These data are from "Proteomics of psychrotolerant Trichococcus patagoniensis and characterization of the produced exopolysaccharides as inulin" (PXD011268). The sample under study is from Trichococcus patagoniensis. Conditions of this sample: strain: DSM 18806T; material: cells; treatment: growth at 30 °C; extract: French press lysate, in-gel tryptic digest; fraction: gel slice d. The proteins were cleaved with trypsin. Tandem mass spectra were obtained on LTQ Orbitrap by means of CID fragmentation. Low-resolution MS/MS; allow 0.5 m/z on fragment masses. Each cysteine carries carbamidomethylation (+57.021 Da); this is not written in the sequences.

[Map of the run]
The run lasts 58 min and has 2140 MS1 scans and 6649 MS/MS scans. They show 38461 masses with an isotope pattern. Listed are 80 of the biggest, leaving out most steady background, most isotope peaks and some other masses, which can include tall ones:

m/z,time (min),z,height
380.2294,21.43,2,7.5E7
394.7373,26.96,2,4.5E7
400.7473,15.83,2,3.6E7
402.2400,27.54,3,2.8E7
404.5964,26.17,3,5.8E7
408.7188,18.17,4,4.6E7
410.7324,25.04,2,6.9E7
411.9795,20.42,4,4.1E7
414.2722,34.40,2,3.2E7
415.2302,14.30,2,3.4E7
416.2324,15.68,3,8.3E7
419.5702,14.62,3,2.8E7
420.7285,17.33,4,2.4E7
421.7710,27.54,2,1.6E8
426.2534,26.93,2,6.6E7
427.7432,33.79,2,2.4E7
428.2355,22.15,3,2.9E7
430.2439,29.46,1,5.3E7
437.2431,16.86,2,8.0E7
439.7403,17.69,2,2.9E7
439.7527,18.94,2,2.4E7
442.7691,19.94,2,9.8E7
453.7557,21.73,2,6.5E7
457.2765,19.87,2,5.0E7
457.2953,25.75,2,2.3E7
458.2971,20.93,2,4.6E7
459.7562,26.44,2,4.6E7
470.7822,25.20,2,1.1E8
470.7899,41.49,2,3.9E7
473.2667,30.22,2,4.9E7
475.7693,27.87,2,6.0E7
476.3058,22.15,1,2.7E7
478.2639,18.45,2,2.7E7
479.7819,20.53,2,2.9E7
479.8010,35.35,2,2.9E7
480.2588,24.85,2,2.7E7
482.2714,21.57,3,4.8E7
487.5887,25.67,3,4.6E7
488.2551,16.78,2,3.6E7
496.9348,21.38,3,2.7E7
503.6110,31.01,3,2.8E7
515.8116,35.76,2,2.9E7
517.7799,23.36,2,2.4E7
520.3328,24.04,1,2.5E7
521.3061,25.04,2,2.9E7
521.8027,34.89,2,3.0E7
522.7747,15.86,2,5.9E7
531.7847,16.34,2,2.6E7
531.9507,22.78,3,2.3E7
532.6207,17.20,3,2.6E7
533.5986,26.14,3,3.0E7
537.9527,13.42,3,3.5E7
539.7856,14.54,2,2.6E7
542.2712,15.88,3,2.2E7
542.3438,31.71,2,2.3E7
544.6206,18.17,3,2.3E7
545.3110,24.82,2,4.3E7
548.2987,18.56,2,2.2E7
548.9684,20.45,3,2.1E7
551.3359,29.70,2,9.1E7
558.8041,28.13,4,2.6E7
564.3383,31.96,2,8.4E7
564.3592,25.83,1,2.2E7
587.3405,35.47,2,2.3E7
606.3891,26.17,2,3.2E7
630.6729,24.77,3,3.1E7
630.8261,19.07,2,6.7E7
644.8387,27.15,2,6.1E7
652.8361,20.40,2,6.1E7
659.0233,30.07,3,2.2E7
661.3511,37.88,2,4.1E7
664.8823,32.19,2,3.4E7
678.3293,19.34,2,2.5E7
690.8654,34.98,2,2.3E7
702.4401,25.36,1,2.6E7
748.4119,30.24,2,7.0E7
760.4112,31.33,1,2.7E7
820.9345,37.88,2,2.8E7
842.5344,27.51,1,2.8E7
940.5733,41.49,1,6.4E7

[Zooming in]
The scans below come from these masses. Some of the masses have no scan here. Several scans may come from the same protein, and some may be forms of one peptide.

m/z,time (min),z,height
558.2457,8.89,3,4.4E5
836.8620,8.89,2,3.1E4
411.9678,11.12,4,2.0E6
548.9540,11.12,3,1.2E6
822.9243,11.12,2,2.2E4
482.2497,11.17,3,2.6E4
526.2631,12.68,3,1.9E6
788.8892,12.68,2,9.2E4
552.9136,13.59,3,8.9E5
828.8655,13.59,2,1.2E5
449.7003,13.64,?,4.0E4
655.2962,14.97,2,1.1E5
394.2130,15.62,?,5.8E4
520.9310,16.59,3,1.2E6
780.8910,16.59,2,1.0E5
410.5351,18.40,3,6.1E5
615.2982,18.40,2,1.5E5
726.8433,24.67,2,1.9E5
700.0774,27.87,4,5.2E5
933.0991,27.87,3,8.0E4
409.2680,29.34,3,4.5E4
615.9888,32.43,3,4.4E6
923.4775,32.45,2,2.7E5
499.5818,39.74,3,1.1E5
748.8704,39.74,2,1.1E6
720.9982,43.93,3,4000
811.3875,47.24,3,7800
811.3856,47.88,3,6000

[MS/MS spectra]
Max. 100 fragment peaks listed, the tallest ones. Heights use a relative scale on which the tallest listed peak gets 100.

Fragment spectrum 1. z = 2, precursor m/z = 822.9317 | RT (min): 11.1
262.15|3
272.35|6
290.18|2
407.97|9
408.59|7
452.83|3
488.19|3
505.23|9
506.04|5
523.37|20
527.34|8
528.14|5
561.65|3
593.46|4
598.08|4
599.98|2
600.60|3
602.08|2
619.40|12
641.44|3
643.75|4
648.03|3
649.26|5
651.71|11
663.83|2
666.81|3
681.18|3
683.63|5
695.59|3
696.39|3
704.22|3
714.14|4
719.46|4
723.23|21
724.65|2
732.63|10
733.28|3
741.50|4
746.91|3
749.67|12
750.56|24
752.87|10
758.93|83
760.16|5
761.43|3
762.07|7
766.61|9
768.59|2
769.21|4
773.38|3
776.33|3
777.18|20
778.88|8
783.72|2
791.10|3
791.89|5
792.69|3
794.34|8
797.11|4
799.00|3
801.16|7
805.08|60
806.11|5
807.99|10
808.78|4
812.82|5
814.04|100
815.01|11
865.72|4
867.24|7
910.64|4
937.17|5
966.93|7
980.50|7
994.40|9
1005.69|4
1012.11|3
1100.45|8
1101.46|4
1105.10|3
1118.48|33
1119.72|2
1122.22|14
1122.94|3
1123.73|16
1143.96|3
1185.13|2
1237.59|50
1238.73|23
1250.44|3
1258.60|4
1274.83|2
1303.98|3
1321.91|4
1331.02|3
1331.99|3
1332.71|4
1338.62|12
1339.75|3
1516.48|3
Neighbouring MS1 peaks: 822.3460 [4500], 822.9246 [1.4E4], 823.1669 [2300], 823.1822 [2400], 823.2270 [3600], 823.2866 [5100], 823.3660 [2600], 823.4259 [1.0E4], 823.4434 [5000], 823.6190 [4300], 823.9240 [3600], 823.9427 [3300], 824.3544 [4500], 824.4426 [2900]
Fragment matches: 407.97 [y3] | 523.37 [y4] | 1118.48 [y9] | 723.23 [y12^2+] | 527.34 [b5] | 994.40 [b9] | 1237.59 [b11] | 619.40 [b11^2+] | 1338.62 [b12] | 505.23 [y4-H2O] | 1100.45 [y9-H2O] | 814.04 [p-H2O^2+] | 1238.73 [b11 iso1] | 1339.75 [b12 iso1]
Matches:
1) SLIGRPQNQKDTCK (secure, 99%)
Source protein: Large ribosomal subunit protein uL30 (rpmD, A0A2T5IP65)

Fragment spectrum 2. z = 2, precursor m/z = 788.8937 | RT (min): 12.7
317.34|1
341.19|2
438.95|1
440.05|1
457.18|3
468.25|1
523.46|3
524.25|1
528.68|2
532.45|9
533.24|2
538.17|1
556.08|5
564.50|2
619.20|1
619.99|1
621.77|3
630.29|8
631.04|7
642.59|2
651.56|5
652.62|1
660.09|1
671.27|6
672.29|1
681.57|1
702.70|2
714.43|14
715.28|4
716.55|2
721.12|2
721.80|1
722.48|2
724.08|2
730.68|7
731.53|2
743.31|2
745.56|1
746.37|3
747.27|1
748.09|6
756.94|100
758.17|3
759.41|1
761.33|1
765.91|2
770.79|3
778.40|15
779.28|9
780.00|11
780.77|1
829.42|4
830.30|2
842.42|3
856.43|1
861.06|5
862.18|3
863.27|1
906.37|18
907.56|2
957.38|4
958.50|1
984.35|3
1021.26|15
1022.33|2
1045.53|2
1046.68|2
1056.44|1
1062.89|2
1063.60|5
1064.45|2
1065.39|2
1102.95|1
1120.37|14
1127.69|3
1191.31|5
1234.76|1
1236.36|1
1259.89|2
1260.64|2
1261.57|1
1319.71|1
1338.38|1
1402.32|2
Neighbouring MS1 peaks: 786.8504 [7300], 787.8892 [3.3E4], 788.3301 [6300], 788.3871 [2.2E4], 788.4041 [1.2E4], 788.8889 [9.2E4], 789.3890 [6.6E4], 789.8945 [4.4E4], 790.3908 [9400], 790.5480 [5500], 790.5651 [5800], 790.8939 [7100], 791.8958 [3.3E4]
Fragment matches: 778.40 [y7] | 906.37 [y8] | 1021.26 [y9] | 1120.37 [y10] | 457.18 [b5] | 556.08 [b6] | 671.27 [b7] | 984.35 [b10] | 780.00 [p-H2O^2+] | 672.29 [b7 iso1] | 779.28 [y7 iso1] | 907.56 [y8 iso1] | 1022.33 [y9 iso1]
Matches:
1) SGIQAVDKGQM[+15.9949]EAAR (secure, 99%)
Source protein: Amino acid ABC transporter membrane protein (PAAT family) (C8U37_11457, A0A2T5IHL1)

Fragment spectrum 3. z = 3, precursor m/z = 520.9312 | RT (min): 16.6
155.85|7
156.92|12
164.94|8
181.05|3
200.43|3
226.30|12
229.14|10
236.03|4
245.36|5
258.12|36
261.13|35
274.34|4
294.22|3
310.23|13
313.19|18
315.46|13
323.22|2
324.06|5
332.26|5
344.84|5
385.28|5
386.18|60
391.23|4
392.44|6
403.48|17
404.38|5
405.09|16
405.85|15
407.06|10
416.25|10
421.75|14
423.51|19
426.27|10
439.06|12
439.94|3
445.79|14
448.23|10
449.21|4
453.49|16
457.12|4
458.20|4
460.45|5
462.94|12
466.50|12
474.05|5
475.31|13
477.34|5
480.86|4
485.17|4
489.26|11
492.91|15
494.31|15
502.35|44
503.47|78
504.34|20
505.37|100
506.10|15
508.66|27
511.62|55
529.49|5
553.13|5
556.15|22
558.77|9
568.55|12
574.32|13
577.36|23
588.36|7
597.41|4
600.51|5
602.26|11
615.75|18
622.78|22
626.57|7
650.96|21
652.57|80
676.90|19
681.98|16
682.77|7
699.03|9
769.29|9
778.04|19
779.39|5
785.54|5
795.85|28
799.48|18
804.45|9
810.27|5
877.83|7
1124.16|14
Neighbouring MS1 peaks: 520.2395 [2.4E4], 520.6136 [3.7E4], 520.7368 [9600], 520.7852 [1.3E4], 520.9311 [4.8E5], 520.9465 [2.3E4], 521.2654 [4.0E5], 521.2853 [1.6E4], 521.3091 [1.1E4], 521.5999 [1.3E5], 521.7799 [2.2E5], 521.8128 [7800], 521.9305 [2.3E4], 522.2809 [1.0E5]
Fragment matches: 577.36 [y5] | 445.79 [y8^2+] | 503.47 [y9^2+] | 588.36 [y11^2+] | 652.57 [y12^2+] | 258.12 [b3] | 386.18 [b4] | 457.12 [b5] | 556.15 [b6] | 799.48 [b8] | 492.91 [b10^2+] | 558.77 [b11^2+] | 622.78 [b12^2+] | 229.14 [y2-NH3 or b5^2+]
Matches:
1) SGIQAVDKGQMEAAR (secure, 98%)
Source protein: Amino acid ABC transporter membrane protein (PAAT family) (C8U37_11457, A0A2T5IHL1)

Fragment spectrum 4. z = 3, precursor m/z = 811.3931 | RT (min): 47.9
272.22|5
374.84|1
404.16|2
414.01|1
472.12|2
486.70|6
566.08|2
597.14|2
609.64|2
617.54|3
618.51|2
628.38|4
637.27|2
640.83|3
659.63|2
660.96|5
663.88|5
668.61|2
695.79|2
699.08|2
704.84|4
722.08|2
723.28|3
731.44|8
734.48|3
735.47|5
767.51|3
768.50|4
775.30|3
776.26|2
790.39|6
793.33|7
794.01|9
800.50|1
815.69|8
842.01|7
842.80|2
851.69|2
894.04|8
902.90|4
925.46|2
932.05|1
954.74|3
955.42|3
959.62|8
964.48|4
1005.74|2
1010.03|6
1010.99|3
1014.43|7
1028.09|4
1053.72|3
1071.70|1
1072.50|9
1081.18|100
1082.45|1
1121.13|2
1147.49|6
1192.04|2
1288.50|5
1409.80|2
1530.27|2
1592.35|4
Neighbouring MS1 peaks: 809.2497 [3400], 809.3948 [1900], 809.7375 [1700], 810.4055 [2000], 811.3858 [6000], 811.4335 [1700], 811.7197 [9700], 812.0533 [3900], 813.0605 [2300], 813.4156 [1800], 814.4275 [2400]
Fragment matches: 731.44 [y7] | 794.01 [y16^2+] | 902.90 [y18^2+] | 959.62 [y19^2+] | 1010.03 [y20^2+] | 628.38 [b6] | 734.48 [b15^2+] | 964.48 [b19^2+] | 894.04 [y18-H2O^2+] | 955.42 [b19-H2O^2+]
Matches:
1) ADVQTIAM[+15.9949]GM[+15.9949]AASMGSFLLTAGEK (favoured, 70%)
2) ADVQTIAM[+15.9949]GMAASM[+15.9949]GSFLLTAGEK (outside chance, 15%)
Source protein: ATP-dependent Clp protease proteolytic subunit (clpP, A0A2T5IN87)

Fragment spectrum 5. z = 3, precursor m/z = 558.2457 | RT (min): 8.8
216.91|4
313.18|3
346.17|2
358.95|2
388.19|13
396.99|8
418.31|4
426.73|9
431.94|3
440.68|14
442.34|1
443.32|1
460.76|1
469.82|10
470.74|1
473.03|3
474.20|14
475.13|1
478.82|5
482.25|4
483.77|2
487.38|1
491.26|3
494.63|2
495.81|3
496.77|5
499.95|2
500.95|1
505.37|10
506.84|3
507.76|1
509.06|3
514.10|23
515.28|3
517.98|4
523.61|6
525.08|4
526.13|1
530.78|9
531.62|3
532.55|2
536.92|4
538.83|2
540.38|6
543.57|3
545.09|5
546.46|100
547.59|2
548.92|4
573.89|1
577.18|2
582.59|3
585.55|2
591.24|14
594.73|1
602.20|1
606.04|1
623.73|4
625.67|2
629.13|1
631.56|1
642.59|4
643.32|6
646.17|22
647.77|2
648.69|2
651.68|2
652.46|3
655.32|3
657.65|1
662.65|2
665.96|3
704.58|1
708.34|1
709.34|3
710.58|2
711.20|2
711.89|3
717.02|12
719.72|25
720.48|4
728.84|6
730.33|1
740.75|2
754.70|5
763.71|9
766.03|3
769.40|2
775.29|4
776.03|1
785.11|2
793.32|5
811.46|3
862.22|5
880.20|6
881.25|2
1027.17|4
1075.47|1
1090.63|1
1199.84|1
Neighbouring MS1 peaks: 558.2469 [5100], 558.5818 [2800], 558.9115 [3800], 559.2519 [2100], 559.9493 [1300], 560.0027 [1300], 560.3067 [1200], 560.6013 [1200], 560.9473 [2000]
Fragment matches: 346.17 [y3] | 474.20 [y4] | 545.09 [y5] | 646.17 [y6] | 793.32 [y7] | 478.82 [y8^2+] | 216.91 [b2] | 717.02 [b6] | 880.20 [b7] | 440.68 [b7^2+] | 1027.17 [b8] | 514.10 [b8^2+] | 763.71 [b13^2+] | 388.19 [y7-H2O^2+] | 862.22 [b7-H2O] | 591.24 [b10-H2O^2+] | 475.13 [y4 iso1] | 881.25 [b7 iso1]
Matches:
1) DTDRDNYM[+15.9949]TAQQAK (secure, 99%)
Source protein: ATP-dependent Clp protease proteolytic subunit (clpP, A0A2T5IN87)

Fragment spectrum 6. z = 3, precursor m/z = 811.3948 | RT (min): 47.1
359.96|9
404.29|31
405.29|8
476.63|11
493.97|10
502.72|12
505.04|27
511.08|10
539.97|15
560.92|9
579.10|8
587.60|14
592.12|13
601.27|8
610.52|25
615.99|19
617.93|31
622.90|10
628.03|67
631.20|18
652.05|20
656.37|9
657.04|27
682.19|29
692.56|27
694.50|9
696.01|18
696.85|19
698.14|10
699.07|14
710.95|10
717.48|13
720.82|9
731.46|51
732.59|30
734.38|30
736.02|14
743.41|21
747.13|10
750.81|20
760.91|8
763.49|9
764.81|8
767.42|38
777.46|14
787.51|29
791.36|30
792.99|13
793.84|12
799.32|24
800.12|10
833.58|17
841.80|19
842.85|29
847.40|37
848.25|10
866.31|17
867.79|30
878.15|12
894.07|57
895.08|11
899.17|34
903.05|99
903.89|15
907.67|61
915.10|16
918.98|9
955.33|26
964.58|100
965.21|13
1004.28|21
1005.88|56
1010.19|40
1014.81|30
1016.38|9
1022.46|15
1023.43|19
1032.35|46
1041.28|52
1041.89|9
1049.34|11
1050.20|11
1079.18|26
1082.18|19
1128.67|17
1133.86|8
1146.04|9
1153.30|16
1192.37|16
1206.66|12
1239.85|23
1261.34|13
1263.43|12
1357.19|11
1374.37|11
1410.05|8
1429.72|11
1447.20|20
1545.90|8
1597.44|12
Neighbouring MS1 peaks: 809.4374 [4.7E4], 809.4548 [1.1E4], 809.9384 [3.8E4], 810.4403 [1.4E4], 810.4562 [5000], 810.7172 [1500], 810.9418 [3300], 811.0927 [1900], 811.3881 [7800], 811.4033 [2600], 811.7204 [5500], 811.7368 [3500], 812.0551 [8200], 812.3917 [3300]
Fragment matches: 505.04 [y5] | 617.93 [y6] | 731.46 [y7] | 878.15 [y8] | 965.21 [y9] | 1022.46 [y10] | 1153.30 [y11] | 656.37 [y13^2+] | 867.79 [y17^2+] | 1010.19 [y20^2+] | 628.03 [b6] | 699.07 [b7] | 1192.37 [b12] | 734.38 [b15^2+] | 907.67 [b18^2+] | 964.58 [b19^2+] | 1014.81 [b20^2+] | 1004.28 [y10-H2O] | 1005.88 [b20-H2O^2+] | 1041.28 [b21-H2O^2+] | 903.05 [b9 or y18^2+] | 732.59 [y7 iso1]
Matches:
1) ADVQTIAM[+15.9949]GM[+15.9949]AASMGSFLLTAGEK (probable, 90%)
Source protein: ATP-dependent Clp protease proteolytic subunit (clpP, A0A2T5IN87)

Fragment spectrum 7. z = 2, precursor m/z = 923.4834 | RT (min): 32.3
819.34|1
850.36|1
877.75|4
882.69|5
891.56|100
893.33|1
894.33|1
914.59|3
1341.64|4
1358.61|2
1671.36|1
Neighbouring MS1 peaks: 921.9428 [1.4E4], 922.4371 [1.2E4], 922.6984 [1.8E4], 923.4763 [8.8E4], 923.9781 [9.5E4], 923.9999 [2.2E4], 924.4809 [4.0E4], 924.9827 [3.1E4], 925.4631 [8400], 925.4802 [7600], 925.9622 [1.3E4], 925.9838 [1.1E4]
Fragment matches: 819.34 [y7] | 1358.61 [y12] | 1341.64 [y12-NH3] | 914.59 [p-H2O^2+]
Matches:
1) M[+15.9949]NLIPTVIEQSSRGER (probable, 90%)
Source protein: ATP-dependent Clp protease proteolytic subunit (clpP, A0A2T5IN87)

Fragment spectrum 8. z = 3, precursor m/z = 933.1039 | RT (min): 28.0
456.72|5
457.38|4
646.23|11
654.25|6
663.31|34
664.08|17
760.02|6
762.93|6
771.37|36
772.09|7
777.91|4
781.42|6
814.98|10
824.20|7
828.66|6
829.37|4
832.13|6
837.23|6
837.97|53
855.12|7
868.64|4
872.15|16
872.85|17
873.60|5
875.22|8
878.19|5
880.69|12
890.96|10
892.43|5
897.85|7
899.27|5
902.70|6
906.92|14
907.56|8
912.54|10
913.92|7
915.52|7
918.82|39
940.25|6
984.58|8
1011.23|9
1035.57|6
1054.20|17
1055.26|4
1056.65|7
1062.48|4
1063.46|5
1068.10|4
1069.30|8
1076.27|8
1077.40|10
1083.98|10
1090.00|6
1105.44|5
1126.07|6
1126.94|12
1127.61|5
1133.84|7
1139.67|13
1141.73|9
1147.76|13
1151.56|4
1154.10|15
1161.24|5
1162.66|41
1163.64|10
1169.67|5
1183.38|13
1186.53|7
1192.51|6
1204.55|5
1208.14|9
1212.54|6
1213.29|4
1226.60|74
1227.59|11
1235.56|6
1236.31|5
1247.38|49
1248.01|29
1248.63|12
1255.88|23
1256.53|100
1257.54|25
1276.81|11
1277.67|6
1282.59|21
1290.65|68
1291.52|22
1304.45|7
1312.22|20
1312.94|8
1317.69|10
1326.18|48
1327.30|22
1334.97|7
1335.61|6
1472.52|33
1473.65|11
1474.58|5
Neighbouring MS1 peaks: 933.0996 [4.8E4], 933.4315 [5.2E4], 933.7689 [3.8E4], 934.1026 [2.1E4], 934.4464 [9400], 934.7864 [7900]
Fragment matches: 646.23 [y6] | 940.25 [y8] | 1054.20 [y9] | 663.31 [y11^2+] | 771.37 [y13^2+] | 906.92 [y15^2+] | 1077.40 [y18^2+] | 1255.88 [y21^2+] | 837.97 [y21^3+] | 880.69 [y22^3+] | 1256.53 [b11] | 1472.52 [b13] | 814.98 [b14^2+] | 872.85 [b15^2+] | 1011.23 [b17^2+] | 1126.94 [b19^2+] | 1162.66 [b20^2+] | 1226.60 [b21^2+] | 1290.65 [b22^2+] | 1326.18 [b23^2+] | 1141.73 [y19^2+ or b10] | 1055.26 [y9 iso1] | 1257.54 [b11 iso1] | 1473.65 [b13 iso1]
Matches:
1) TGQPMEVIERDTDRDNYMTAQQAK (secure, 99%)
Source protein: ATP-dependent Clp protease proteolytic subunit (clpP, A0A2T5IN87)

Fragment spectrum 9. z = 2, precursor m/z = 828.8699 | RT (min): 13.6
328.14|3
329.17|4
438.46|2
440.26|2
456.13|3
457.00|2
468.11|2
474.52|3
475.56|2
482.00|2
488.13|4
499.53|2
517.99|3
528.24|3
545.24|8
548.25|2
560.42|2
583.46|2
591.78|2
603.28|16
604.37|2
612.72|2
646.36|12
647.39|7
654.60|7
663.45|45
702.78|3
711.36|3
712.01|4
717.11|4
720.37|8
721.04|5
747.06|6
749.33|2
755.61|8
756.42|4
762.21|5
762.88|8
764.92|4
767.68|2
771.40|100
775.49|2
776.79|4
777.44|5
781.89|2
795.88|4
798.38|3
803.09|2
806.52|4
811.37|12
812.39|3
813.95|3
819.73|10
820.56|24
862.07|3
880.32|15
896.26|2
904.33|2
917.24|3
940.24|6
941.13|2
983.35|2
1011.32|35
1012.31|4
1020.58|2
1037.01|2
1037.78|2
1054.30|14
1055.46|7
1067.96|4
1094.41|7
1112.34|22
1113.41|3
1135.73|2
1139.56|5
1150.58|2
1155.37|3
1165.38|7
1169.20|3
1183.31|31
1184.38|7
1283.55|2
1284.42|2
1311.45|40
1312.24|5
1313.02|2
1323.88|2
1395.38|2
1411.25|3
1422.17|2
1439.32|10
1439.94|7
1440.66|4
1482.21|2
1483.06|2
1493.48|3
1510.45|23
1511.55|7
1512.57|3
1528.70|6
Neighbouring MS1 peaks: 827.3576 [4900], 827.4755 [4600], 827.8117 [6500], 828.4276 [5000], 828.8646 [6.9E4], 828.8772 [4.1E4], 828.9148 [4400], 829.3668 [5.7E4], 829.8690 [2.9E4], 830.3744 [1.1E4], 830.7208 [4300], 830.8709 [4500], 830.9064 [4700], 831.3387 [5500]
Against scan 5, this peptide measures about 15.99 Da lighter. Recurring here: scan 5's b6, b7, y5 and y6. Moved by the same mass: scan 5's b8 to 1011.32, y7 to 777.44.
Fragment matches: 545.24 [y5] | 646.36 [y6] | 777.44 [y7] | 940.24 [y8] | 1054.30 [y9] | 663.45 [y11^2+] | 1440.66 [y12] | 771.40 [y13^2+] | 488.13 [b4] | 603.28 [b5] | 717.11 [b6] | 880.32 [b7] | 1011.32 [b8] | 1112.34 [b9] | 1183.31 [b10] | 1311.45 [b11] | 1439.32 [b12] | 1510.45 [b13] | 328.14 [y3-H2O] | 329.17 [y3-NH3] | 1094.41 [b9-H2O] | 1165.38 [b10-H2O] | 1493.48 [b13-NH3] | 819.73 [p-H2O^2+] | 604.37 [b5 iso1] | 941.13 [y8 iso1] | 1012.31 [b8 iso1] | 1055.46 [y9 iso1] | 1113.41 [b9 iso1] | 1184.38 [b10 iso1] | 1511.55 [b13 iso1]
Matches:
1) DTDRDNYMTAQQAK (secure, 99%)
Source protein: ATP-dependent Clp protease proteolytic subunit (clpP, A0A2T5IN87)

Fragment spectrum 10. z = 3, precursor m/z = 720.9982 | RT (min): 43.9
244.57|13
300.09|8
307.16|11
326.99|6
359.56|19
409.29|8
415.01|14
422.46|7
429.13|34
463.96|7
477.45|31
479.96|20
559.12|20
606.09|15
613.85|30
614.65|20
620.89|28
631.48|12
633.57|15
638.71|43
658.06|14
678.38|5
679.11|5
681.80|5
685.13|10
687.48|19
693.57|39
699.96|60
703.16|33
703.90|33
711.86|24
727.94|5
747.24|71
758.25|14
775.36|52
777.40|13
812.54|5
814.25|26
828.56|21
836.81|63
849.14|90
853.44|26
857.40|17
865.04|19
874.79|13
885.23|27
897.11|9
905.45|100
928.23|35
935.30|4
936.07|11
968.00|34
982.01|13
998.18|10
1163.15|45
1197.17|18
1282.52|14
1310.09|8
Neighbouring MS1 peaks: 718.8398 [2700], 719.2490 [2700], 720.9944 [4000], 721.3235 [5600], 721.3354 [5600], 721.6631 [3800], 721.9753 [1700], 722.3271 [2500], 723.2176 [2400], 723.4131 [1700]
Fragment matches: 463.96 [y4] | 885.23 [y8] | 998.18 [y9] | 613.85 [y11^2+] | 905.45 [y17^2+] | 935.30 [b9] | 638.71 [b12^2+] | 849.14 [b16^2+] | 747.24 [y14^2+ or b14^2+]
Matches:
1) GFM[+15.9949]VGCPVAVELGCGFAM[+15.9949]AR (probable, 90%)
Source protein: Adenine phosphoribosyltransferase (apt, A0A2T5IKA8)

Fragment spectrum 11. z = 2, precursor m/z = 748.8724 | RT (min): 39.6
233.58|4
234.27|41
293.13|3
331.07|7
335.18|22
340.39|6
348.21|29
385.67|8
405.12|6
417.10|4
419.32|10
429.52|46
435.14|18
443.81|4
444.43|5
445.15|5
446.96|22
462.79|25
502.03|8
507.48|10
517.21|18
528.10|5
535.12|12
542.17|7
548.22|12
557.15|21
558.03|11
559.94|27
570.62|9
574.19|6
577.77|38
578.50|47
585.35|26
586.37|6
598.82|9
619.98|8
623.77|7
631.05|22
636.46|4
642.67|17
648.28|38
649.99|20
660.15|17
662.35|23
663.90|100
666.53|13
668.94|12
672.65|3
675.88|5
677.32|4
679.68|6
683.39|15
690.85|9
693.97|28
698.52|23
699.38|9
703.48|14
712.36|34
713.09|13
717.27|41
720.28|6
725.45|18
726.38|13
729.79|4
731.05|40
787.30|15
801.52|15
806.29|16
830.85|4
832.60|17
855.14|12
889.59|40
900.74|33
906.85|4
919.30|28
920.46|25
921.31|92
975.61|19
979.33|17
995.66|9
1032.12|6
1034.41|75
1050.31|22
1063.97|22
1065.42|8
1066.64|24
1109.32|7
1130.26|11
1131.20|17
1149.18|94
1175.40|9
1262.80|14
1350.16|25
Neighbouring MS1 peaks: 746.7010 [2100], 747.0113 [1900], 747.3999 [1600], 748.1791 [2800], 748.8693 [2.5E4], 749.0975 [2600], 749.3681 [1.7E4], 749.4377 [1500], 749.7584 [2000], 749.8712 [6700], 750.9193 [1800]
Fragment matches: 234.27 [y2] | 348.21 [y3] | 446.96 [y4] | 677.32 [y6] | 806.29 [y7] | 921.31 [y8] | 1034.41 [y9] | 574.19 [y10^2+] | 293.13 [b2] | 919.30 [b8] | 1050.31 [b9] | 331.07 [y3-NH3] | 660.15 [y6-NH3] | 445.15 [b4-H2O] | 435.14 [a4] | 548.22 [a5]
Matches:
1) EYGLIDEVMVNSK (secure, 99%)
Source protein: ATP-dependent Clp protease proteolytic subunit (clpP, A0A2T5IN87)

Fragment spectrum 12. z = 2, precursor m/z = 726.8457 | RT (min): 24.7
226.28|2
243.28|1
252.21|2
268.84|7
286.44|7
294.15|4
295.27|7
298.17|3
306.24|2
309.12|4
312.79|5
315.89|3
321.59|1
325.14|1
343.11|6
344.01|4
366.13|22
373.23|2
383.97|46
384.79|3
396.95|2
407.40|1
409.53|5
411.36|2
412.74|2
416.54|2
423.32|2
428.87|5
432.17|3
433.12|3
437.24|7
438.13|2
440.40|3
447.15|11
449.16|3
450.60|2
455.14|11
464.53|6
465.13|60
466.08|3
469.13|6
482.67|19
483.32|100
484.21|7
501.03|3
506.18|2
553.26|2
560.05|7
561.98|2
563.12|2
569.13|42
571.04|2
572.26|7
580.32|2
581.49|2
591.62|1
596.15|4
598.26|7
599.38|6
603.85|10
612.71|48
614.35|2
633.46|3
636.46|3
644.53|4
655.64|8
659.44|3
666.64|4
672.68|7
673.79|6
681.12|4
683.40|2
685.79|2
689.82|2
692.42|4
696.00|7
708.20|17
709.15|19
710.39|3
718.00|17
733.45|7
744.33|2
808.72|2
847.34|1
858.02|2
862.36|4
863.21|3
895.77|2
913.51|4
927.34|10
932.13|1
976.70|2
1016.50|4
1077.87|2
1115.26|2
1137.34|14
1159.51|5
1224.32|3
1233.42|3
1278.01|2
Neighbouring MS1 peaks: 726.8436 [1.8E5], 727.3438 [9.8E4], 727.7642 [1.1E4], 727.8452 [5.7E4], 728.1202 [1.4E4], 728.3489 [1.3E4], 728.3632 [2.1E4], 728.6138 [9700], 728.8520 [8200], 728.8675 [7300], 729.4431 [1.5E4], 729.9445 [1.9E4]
Fragment matches: 709.15 [y6] | 927.34 [y8] | 1137.34 [y10] | 569.13 [y10^2+] | 1224.32 [y11] | 612.71 [y11^2+] | 315.89 [b3] | 455.14 [y8-H2O^2+] | 603.85 [y11-H2O^2+] | 718.00 [p-H2O^2+]
Matches:
1) DISPLM[+15.9949]ANGEAYR (probable, 95%)
Source protein: Adenine phosphoribosyltransferase (apt, A0A2T5IKA8)

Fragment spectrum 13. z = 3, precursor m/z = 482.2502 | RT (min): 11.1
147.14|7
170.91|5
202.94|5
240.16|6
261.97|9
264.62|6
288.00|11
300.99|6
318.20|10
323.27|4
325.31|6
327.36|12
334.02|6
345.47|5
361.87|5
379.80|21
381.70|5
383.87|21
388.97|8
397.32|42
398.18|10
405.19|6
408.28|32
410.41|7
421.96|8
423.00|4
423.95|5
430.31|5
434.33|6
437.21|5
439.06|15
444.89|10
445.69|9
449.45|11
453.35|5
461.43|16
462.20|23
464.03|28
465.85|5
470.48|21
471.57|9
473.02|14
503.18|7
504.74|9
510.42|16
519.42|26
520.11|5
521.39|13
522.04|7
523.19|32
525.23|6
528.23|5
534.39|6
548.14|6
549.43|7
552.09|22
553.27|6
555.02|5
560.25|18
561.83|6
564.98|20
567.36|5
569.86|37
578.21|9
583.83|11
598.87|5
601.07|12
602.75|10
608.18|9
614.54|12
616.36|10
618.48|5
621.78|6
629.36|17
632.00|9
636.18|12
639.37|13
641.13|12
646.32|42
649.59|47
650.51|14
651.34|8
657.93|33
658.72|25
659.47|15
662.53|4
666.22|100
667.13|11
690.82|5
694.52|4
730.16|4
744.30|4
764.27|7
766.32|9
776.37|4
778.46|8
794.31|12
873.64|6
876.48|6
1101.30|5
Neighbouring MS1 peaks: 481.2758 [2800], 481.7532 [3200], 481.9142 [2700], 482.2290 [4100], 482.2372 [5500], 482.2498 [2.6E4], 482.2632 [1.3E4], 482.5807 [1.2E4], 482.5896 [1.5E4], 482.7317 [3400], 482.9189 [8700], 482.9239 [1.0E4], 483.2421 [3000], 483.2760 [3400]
Relative to scan 1, this peptide measures about 200.12 Da lighter. Recurring here: that scan's y3 and y4. Shifted by that mass, divided by the ion's charge: scan 1's b9 to 794.31 (b7 here), b11^2+ to 519.42 (b9^2+ here).
Fragment matches: 147.14 [y1] | 408.28 [y3] | 523.19 [y4] | 170.91 [b2] | 552.09 [b5] | 794.31 [b7] | 397.32 [b7^2+] | 462.20 [b8^2+] | 519.42 [b9^2+] | 569.86 [b10^2+] | 649.59 [b11^2+] | 776.37 [b7-H2O] | 666.22 [y11^2+ or b6] | 553.27 [b5 iso1]
Matches:
1) IGRPQNQKDTCK (secure, 99%)
Source protein: Large ribosomal subunit protein uL30 (rpmD, A0A2T5IP65)

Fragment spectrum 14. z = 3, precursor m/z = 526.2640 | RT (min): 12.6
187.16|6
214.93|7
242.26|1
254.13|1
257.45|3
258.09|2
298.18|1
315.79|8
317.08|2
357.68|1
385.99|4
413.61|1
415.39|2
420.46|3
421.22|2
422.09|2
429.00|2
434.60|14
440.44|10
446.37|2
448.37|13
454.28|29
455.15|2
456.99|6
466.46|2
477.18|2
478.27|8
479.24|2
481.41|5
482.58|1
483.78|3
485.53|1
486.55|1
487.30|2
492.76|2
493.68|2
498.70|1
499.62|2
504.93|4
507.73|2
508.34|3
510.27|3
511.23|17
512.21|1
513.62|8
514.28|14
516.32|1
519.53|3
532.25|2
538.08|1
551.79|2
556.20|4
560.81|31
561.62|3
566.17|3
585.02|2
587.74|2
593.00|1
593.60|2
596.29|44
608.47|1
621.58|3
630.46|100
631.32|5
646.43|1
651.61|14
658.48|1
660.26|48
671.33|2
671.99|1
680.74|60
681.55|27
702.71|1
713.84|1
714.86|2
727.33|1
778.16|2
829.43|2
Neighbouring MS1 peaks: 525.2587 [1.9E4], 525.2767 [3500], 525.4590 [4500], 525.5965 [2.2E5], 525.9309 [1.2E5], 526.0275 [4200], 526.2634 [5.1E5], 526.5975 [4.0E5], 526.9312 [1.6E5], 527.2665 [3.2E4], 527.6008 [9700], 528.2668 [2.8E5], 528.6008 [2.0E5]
Relative to scan 3, this peptide measures about 16.00 Da heavier. Recurring here: that scan's b4, b5 and b6. Moved by the same mass, divided by the ion's charge: scan 3's b12^2+ to 630.46, y9^2+ to 511.23, y11^2+ to 596.29, y12^2+ to 660.26.
Fragment matches: 511.23 [y9^2+] | 560.81 [y10^2+] | 596.29 [y11^2+] | 660.26 [y12^2+] | 440.44 [y12^3+] | 385.99 [b4] | 456.99 [b5] | 556.20 [b6] | 566.17 [b11^2+] | 630.46 [b12^2+] | 434.60 [y12-H2O^3+] | 651.61 [y12-NH3^2+ or y12-H2O^2+]
Matches:
1) SGIQAVDKGQM[+15.9949]EAAR (secure, 99%)
Source protein: Amino acid ABC transporter membrane protein (PAAT family) (C8U37_11457, A0A2T5IHL1)

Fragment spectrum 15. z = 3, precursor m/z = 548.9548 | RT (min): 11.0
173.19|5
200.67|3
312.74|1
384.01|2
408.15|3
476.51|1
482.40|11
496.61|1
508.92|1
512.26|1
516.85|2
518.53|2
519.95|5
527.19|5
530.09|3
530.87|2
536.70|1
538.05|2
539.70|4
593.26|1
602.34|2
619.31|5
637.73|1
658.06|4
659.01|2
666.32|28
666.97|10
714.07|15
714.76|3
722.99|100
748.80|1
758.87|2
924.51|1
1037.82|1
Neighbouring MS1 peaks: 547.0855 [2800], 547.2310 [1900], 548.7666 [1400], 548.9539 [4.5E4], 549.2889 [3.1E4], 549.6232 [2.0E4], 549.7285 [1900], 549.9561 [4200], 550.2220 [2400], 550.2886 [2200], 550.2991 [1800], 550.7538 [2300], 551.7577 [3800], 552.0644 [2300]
Same neutral mass as scan 1, at another charge and at about the same time. Recurring here: scan 1's b5, b11^2+, y3 and y12^2+.
Fragment matches: 408.15 [y3] | 666.32 [y11^2+] | 722.99 [y12^2+] | 482.40 [y12^3+] | 519.95 [y13^3+] | 527.19 [b5] | 619.31 [b11^2+] | 173.19 [a2] | 714.07 [y12-H2O^2+ or y12-NH3^2+]
Matches:
1) SLIGRPQNQKDTCK (probable, 90%)
Source protein: Large ribosomal subunit protein uL30 (rpmD, A0A2T5IP65)

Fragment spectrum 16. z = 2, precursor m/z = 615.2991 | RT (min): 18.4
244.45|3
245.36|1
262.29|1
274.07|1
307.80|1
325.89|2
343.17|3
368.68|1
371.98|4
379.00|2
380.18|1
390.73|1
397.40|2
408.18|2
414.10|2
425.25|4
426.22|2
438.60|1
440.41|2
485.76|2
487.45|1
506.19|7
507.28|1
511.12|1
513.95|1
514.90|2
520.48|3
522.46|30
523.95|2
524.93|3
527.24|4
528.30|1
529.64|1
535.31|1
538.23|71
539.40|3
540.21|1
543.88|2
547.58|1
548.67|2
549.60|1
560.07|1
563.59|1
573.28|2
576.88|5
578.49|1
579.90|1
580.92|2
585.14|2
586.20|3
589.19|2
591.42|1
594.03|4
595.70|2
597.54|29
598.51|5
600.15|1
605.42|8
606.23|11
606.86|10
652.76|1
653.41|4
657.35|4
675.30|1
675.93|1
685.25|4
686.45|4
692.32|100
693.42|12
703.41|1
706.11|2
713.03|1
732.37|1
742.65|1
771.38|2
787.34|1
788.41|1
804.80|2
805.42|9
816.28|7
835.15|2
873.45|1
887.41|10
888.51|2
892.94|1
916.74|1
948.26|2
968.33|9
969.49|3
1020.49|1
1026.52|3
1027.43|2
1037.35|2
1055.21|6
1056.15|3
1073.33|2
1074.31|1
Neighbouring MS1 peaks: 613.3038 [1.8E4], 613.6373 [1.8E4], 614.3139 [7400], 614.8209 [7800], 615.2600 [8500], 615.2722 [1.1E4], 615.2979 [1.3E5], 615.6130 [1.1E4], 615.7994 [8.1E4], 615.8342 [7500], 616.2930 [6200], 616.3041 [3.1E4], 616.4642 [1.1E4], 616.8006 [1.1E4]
Fragment matches: 425.25 [y3] | 538.23 [y4] | 653.41 [y5] | 816.28 [y6] | 887.41 [y7] | 522.46 [y8^2+] | 343.17 [b3] | 692.32 [b6] | 805.42 [b7] | 968.33 [b8] | 1026.52 [y8-NH3] | 1037.35 [b9-H2O] | 606.23 [p-H2O^2+] | 539.40 [y4 iso1] | 693.42 [b6 iso1] | 888.51 [y7 iso1] | 969.49 [b8 iso1] | 1027.43 [y8-NH3 iso1]
Matches:
1) GERAYDIYSR (secure, 99%)
Source protein: ATP-dependent Clp protease proteolytic subunit (clpP, A0A2T5IN87)

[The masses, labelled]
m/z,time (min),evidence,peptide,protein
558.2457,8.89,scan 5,DTDRDNYM[+15.9949]TAQQAK,clpP
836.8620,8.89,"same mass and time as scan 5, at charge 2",DTDRDNYM[+15.9949]TAQQAK,clpP
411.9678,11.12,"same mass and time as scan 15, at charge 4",SLIGRPQNQKDTCK,rpmD
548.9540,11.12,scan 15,SLIGRPQNQKDTCK,rpmD
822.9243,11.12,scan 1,SLIGRPQNQKDTCK,rpmD
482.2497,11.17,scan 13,IGRPQNQKDTCK,rpmD
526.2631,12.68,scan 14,SGIQAVDKGQM[+15.9949]EAAR,Amino acid ABC transporter membrane protein (PAAT family) (A0A2T5IHL1)
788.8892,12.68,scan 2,SGIQAVDKGQM[+15.9949]EAAR,Amino acid ABC transporter membrane protein (PAAT family) (A0A2T5IHL1)
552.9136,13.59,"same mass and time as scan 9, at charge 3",DTDRDNYMTAQQAK,clpP
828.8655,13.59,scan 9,DTDRDNYMTAQQAK,clpP
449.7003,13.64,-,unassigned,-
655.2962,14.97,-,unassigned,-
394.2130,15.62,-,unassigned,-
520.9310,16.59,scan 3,SGIQAVDKGQMEAAR,Amino acid ABC transporter membrane protein (PAAT family) (A0A2T5IHL1)
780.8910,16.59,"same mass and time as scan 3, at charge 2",SGIQAVDKGQMEAAR,Amino acid ABC transporter membrane protein (PAAT family) (A0A2T5IHL1)
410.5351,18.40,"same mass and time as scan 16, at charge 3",GERAYDIYSR,clpP
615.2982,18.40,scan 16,GERAYDIYSR,clpP
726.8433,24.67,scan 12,DISPLM[+15.9949]ANGEAYR,apt
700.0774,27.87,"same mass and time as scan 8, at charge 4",TGQPMEVIERDTDRDNYMTAQQAK,clpP
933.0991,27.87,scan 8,TGQPMEVIERDTDRDNYMTAQQAK,clpP
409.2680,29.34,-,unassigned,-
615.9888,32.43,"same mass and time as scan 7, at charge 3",M[+15.9949]NLIPTVIEQSSRGER,clpP
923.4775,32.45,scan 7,M[+15.9949]NLIPTVIEQSSRGER,clpP
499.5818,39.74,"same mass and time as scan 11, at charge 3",EYGLIDEVMVNSK,clpP
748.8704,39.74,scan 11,EYGLIDEVMVNSK,clpP
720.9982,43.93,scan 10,GFM[+15.9949]VGCPVAVELGCGFAM[+15.9949]AR,apt
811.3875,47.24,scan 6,ADVQTIAM[+15.9949]GM[+15.9949]AASMGSFLLTAGEK,clpP
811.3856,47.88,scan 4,ADVQTIAM[+15.9949]GM[+15.9949]AASMGSFLLTAGEK (site uncertain),clpP

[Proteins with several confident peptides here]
- Scans 1, 13 and 15: 2 peptides of Large ribosomal subunit protein uL30 (rpmD, A0A2T5IP65). These scans cover residues 11-24 of its 60 residues.
- Scans 4, 5, 6, 7, 8, 9, 11 and 16: 6 peptides of ATP-dependent Clp protease proteolytic subunit (clpP, A0A2T5IN87). These scans cover residues 1-23, 86-109 and 158-194 of its 197 residues.
- Scans 10 and 12: 2 peptides of Adenine phosphoribosyltransferase (apt, A0A2T5IKA8). These scans cover residues 22-34 and 59-78 of its 170 residues.